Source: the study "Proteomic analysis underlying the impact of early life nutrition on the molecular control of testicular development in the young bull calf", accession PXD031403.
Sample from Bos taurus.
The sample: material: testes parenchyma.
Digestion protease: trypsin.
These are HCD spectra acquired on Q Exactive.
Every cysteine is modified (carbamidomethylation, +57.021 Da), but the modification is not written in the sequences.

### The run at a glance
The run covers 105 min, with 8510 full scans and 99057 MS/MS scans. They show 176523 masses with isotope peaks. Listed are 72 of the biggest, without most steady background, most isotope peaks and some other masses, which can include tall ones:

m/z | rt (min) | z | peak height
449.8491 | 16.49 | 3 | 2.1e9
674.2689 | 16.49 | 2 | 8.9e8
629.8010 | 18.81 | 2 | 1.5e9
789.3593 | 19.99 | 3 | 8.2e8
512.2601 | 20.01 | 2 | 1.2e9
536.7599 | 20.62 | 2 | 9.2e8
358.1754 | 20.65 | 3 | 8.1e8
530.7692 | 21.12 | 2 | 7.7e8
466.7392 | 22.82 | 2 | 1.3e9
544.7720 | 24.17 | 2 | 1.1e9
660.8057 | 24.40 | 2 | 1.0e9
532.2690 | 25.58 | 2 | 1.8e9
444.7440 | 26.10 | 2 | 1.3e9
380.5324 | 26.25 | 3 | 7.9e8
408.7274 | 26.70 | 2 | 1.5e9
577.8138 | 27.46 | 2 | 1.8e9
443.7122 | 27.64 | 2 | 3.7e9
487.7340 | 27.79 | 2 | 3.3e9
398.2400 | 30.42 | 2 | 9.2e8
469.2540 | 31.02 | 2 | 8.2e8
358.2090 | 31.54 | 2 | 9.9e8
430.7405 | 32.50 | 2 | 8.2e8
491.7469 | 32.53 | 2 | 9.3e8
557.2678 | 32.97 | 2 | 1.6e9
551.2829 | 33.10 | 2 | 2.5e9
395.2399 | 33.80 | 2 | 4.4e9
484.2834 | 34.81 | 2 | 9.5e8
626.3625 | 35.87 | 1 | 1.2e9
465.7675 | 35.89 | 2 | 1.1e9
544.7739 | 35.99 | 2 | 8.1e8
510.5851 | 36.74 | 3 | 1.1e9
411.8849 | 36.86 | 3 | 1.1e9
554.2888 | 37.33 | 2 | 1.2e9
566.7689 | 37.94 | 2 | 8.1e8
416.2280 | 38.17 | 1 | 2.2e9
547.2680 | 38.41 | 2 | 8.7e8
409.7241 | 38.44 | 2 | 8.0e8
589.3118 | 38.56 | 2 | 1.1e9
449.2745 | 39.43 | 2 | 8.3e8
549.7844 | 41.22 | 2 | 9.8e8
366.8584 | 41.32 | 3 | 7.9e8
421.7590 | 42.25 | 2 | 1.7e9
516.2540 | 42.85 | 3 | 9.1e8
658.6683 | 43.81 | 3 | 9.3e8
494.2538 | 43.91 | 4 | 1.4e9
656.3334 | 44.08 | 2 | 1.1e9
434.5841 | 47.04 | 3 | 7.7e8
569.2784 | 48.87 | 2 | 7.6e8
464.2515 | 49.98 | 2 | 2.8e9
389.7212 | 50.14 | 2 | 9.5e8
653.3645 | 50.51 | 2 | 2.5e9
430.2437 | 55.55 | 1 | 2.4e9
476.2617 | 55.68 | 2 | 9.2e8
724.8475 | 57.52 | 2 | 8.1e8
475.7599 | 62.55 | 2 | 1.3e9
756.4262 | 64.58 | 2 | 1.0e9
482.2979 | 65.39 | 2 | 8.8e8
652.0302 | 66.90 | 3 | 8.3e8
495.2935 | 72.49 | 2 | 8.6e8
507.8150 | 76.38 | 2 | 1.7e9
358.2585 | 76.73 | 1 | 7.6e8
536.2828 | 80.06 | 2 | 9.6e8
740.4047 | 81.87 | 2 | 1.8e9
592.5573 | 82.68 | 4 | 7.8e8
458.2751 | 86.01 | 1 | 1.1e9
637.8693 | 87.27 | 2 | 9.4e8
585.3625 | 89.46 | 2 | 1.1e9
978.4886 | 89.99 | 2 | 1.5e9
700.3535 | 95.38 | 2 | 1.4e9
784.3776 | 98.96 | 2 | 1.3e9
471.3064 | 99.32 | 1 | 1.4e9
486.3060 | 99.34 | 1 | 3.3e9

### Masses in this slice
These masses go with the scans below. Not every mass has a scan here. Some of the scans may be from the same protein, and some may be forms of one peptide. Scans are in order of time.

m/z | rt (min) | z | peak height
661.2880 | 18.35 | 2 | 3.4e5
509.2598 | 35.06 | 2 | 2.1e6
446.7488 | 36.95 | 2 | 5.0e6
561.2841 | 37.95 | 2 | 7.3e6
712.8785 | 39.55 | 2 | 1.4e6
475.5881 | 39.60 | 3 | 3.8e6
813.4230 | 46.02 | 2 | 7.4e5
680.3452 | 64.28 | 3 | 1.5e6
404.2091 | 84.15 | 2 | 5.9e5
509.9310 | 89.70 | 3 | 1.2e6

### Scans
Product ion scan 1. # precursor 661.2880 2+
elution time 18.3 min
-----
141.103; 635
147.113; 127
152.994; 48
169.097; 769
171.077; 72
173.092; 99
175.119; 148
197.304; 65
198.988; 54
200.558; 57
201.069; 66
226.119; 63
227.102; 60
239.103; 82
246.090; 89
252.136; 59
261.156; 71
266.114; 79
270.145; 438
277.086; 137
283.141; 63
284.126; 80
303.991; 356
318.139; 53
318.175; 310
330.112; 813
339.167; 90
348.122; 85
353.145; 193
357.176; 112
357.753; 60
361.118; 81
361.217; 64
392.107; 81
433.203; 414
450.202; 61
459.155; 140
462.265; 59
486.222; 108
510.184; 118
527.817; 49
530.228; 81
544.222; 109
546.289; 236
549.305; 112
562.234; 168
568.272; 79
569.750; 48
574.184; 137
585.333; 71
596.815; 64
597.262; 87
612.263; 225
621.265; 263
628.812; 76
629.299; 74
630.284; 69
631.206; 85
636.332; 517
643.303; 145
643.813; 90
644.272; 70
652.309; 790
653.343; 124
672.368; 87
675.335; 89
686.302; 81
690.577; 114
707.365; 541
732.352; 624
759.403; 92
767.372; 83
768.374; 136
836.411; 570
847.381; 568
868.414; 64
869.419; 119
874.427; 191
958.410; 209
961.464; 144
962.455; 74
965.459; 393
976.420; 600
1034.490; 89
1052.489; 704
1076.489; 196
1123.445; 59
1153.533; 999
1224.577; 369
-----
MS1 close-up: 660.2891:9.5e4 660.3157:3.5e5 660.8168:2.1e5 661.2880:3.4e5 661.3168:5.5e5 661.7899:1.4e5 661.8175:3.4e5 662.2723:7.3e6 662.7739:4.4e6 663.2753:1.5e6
Peaks accounted for:
y1+	147.11
y7+	585.33
y8+	672.37
y9+	759.40
y10+	874.43
y11+	961.46
y12+	1076.49
b2+	246.09
b3+	361.12
y12-NH3++	530.23
Putative peptide: MNDSN[Deamidated]SSGAGGPVK (90%)

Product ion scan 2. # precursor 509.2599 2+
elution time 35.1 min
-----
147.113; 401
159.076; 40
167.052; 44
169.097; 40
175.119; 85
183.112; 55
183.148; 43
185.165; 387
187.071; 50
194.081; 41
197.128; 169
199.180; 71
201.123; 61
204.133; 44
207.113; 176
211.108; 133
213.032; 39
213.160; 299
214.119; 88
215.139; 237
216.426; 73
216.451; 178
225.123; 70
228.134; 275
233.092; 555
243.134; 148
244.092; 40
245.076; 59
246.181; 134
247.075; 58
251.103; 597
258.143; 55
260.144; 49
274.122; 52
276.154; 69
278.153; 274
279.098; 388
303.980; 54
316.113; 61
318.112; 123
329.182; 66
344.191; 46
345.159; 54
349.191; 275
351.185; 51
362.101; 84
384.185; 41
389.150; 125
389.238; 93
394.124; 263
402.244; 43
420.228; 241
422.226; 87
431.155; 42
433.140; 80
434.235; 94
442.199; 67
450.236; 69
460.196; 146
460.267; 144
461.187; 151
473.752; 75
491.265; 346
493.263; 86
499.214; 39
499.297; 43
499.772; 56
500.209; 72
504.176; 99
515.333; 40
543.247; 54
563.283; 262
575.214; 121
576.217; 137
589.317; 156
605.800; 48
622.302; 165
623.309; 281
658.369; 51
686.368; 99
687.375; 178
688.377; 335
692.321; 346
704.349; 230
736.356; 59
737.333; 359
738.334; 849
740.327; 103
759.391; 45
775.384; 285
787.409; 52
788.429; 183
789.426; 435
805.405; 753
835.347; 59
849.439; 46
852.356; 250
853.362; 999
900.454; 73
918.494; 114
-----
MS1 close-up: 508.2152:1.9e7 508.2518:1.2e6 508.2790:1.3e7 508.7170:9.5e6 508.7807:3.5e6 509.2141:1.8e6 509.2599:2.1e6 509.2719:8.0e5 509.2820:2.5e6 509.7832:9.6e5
Peaks accounted for:
y1+	147.11
y2+	276.15
y3+	389.24
y5+	589.32
y6+	704.35
y7+	775.38
b2+	243.13
y2-H2O+	258.14
b2-H2O+	225.12
a2+	215.14
Putative peptide: ELADEALEK (90%)
Further peaks fit a co-eluting peptide: YDDMAAAMK (2+, m/z 508.21): y2+ 278.15, b2+ 279.10, y3+ 349.19, b3+ 394.12, y4+ 420.23, y5+ 491.27, y6+ 622.30, y7+ 737.33, y8+ 852.36

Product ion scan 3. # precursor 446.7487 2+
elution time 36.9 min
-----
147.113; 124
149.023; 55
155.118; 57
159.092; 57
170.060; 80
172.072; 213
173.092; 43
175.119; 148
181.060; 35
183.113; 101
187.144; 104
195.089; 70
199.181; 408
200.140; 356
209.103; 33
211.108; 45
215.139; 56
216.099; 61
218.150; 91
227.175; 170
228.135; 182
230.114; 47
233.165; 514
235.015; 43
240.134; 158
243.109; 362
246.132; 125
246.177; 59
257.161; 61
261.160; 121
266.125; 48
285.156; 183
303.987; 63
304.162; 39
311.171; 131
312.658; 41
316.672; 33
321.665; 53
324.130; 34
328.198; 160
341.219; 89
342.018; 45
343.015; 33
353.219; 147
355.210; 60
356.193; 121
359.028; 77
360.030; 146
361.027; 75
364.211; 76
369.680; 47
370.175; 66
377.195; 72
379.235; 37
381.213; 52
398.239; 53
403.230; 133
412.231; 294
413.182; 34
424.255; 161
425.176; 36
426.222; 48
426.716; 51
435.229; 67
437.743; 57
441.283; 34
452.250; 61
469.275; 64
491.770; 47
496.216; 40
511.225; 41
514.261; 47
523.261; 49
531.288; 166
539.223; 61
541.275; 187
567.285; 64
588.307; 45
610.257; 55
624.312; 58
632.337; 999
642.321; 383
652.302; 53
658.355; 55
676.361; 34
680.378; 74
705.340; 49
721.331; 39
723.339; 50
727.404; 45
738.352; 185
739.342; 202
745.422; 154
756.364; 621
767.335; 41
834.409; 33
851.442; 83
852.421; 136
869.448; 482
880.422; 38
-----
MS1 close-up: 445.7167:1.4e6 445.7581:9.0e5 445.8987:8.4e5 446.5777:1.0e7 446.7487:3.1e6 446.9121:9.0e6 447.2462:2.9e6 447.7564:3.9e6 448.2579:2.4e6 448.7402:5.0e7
Peaks accounted for:
y1+	175.12
y2+	304.16
y3+	403.23
y4+	531.29
y5+	632.34
y5++	316.67
y6+	745.42
b2+	261.16
y4-NH3+	514.26
y6-H2O+	727.40
y6-H2O++	364.21
a2+	233.17
precursor-H2O++	437.74
Putative peptide: FLTQVER (99%)
Further peaks fit a co-eluting peptide: AGNILLNTEGHAK (3+, m/z 446.58): y1+ 147.11, y2+ 218.15, b3+ 243.11, y3+ 355.21, b4+ 356.19, y4+ 412.23, b5+ 469.28, y5+ 541.28, y6+ 642.32, y7+ 756.36, y8+ 869.45

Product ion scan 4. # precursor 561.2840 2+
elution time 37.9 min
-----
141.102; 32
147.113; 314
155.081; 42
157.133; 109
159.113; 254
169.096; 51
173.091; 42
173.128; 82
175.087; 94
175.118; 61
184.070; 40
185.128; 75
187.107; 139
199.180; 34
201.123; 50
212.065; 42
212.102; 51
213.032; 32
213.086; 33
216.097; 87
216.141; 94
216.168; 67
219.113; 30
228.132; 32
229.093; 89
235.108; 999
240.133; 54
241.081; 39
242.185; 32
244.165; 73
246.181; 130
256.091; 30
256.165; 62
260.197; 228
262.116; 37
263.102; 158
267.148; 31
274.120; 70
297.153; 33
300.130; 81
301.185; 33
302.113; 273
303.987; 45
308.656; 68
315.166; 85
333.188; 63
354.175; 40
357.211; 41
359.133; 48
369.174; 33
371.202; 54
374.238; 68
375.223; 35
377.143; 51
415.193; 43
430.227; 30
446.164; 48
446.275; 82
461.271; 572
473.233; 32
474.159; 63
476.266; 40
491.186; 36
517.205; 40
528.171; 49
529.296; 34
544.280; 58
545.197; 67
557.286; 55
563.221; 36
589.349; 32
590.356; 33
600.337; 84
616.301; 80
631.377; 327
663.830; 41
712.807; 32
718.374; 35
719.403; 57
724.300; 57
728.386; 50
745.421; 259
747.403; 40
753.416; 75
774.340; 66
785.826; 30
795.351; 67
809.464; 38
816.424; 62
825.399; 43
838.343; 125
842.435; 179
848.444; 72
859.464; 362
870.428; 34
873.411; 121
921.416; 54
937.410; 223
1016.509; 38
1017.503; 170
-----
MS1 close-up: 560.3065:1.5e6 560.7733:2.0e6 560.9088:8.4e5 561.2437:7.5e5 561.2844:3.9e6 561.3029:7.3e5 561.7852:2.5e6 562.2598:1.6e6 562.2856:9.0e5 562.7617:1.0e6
Peaks accounted for:
y1+	147.11
y2+	246.18
y3+	374.24
y4+	461.27
y6+	631.38
y7+	745.42
y8+	859.46
b2+	263.10
b3+	377.14
b4+	491.19
y3-NH3+	357.21
y7-NH3+	728.39
y8-NH3+	842.44
b3-H2O+	359.13
b4-NH3+	474.16
b5-NH3+	545.20
a2+	235.11
int VS-CO	159.11
int VS-H2O	169.10
int VS	187.11
int SQ	216.10
int QV	228.13
int NN	229.09
int FN	262.12
int VSQ-H2O	297.15
int NNA	300.13
int VSQ	315.17
Putative peptide: DFNNAVSQVK (99%)

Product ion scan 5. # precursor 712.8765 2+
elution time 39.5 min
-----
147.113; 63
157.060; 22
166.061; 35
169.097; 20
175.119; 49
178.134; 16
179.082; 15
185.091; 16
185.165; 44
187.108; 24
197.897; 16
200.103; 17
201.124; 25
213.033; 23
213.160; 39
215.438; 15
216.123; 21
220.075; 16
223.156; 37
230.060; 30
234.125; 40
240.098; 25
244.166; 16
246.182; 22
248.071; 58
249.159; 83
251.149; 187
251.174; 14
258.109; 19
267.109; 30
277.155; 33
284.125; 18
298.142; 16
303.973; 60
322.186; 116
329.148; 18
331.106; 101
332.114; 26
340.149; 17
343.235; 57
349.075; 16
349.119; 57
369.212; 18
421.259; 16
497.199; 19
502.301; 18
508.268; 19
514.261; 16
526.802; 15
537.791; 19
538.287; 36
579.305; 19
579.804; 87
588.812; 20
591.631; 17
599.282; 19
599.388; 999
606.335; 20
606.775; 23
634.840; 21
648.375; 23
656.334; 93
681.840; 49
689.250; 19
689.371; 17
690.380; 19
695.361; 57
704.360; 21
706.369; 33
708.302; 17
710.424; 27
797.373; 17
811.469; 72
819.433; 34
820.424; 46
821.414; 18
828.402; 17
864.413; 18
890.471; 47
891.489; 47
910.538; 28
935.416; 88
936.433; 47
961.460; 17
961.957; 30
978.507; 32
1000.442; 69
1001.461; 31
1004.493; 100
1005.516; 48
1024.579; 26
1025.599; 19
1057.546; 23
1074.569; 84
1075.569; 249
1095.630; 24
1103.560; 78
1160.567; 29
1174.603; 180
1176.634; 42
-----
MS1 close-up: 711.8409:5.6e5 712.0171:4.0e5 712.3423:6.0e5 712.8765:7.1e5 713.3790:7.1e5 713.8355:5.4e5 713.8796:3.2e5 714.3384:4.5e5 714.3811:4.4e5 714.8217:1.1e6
Peaks accounted for:
y1+	175.12
y6+	690.38
y7+	819.43
y8+	890.47
y9+	1004.49
y10+	1103.56
y11+	1174.60
y12++	656.33
b2+	251.15
b3+	322.19
b4+	421.26
b6+	606.34
b8+	864.41
a2+	223.16
precursor-NH3++	704.36
Putative peptide: LHAVNAEESSVLR (99%)

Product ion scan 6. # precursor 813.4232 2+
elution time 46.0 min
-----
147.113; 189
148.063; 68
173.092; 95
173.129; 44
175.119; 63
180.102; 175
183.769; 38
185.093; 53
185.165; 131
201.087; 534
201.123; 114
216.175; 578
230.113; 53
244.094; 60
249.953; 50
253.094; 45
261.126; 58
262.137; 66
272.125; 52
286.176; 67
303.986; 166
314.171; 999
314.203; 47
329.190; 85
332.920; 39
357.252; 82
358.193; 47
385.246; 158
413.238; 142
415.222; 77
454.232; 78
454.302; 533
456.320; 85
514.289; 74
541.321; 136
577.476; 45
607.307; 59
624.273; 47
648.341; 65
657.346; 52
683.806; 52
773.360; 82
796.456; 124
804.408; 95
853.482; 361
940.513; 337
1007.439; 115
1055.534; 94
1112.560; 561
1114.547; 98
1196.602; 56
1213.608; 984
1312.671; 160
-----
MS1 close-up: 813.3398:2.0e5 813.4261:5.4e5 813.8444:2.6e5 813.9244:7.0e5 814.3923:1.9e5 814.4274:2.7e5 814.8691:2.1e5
Peaks accounted for:
y1+	147.11
y3+	357.25
y4+	454.30
y8+	853.48
y9+	940.51
y10+	1055.53
y11+	1112.56
y12+	1213.61
y12++	607.31
y13+	1312.67
b2+	201.09
b3+	314.17
b4+	413.24
b5+	514.29
b8+	773.36
y12-NH3+	1196.60
a2+	173.09
a3+	286.18
a4+	385.25
precursor-H2O++	804.41
int VT-CO	173.13
int SP	185.09
int VT	201.12
int SPS	272.13
Putative peptide: AELVTGDSPSQSPPIK (99%)

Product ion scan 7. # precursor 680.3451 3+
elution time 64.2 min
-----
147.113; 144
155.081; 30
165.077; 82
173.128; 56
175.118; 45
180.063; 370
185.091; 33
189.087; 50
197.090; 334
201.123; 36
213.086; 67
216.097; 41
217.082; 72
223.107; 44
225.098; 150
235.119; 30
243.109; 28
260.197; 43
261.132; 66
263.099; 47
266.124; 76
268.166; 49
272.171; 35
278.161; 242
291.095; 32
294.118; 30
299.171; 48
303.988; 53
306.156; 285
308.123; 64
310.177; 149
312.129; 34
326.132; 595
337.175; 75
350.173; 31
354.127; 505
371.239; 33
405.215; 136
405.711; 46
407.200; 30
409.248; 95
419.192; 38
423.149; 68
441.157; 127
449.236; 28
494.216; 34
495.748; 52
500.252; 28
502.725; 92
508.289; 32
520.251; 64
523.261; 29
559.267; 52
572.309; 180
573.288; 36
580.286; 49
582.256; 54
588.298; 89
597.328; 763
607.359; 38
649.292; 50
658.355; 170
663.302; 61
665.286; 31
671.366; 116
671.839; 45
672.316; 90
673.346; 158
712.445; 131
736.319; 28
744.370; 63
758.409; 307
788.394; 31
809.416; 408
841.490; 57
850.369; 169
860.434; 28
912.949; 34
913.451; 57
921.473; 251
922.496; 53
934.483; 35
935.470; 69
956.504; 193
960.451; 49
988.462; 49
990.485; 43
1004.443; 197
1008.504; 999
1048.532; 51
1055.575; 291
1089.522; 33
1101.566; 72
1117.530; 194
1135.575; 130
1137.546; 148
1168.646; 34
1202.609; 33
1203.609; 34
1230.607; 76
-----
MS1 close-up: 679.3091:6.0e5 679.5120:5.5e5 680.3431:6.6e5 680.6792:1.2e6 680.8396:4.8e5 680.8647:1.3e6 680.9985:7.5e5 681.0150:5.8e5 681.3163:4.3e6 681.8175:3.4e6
Peaks accounted for:
y1+	175.12
y2+	272.17
y3+	371.24
y5+	597.33
y5++	299.17
y7+	809.42
y7++	405.22
y8+	922.50
b5+	665.29
b6+	736.32
b7+	850.37
b9+	1004.44
b9++	502.73
b10+	1117.53
b10++	559.27
b11+	1230.61
b9-NH3++	494.22
a11+	1202.61
int PGL	268.17
a11+ M+1	1203.61
Putative peptide: TRYEDANPGLLPDPEVPR (99%)

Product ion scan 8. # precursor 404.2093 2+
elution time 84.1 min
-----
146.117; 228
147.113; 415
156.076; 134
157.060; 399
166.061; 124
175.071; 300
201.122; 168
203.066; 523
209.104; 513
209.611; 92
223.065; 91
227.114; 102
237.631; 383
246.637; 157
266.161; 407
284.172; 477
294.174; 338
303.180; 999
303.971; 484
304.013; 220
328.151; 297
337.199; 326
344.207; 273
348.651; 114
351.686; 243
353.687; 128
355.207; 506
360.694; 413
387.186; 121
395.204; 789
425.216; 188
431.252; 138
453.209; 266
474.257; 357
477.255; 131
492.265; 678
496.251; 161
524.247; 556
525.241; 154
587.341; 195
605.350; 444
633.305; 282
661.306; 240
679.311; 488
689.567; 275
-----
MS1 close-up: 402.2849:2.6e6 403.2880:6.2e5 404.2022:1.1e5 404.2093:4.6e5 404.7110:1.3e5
Peaks accounted for:
y1+	147.11
y2+	284.17
y6++	360.69
b4+	387.19
b5+	524.25
b6+	661.31
y2-H2O+	266.16
y6-H2O++	351.69
a5+	496.25
precursor-H2O++	395.20
Putative peptide: SAVEHHK (25%)

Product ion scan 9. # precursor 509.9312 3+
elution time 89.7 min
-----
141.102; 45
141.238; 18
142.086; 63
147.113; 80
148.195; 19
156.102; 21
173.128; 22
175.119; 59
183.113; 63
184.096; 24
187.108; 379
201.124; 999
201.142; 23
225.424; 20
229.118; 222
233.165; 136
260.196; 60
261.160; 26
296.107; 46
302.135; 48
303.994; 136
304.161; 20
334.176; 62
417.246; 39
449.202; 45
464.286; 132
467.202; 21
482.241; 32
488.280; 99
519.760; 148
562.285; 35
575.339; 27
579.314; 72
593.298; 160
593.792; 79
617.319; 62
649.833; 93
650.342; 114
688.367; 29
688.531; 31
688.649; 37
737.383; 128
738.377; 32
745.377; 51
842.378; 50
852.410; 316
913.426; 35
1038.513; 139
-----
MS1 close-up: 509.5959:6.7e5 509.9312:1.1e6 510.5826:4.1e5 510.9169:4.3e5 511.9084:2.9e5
Peaks accounted for: no ion series assigned
Putative peptide: no peptide assigned

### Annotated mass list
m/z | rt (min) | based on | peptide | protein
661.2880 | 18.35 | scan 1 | MNDSN[Deamidated]SSGAGGPVK | RAB8B
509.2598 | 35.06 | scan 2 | ELADEALEK | ACSS2
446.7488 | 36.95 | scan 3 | FLTQVER | MINPP1
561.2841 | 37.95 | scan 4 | DFNNAVSQVK | ECI2
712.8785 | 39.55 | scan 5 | LHAVNAEESSVLR | ECI2
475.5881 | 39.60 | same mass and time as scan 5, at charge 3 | LHAVNAEESSVLR | ECI2
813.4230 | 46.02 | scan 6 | AELVTGDSPSQSPPIK | ACSS2
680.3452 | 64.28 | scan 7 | TRYEDANPGLLPDPEVPR | MINPP1
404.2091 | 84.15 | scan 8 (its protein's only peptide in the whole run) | SAVEHHK (only a guess) | CEP83, if the peptide is right (rests on one peptide)
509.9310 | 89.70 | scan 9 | unassigned | -

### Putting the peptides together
- Scans 2 and 6: 2 peptides of Propionate--CoA ligase (ACSS2, A0A3Q1MB37). These scans cover residues 306-314 and 334-349 of its 792 residues.
- Scans 3 and 7: 2 peptides of Multiple inositol polyphosphate phosphatase 1 (MINPP1, F1N1D8). These scans cover residues 51-68 and 235-241 of its 486 residues.
- Scans 4 and 5: 2 peptides of Enoyl-CoA delta isomerase 2 (ECI2, F1MWY9). These scans cover residues 41-50 and 359-371 of its 393 residues.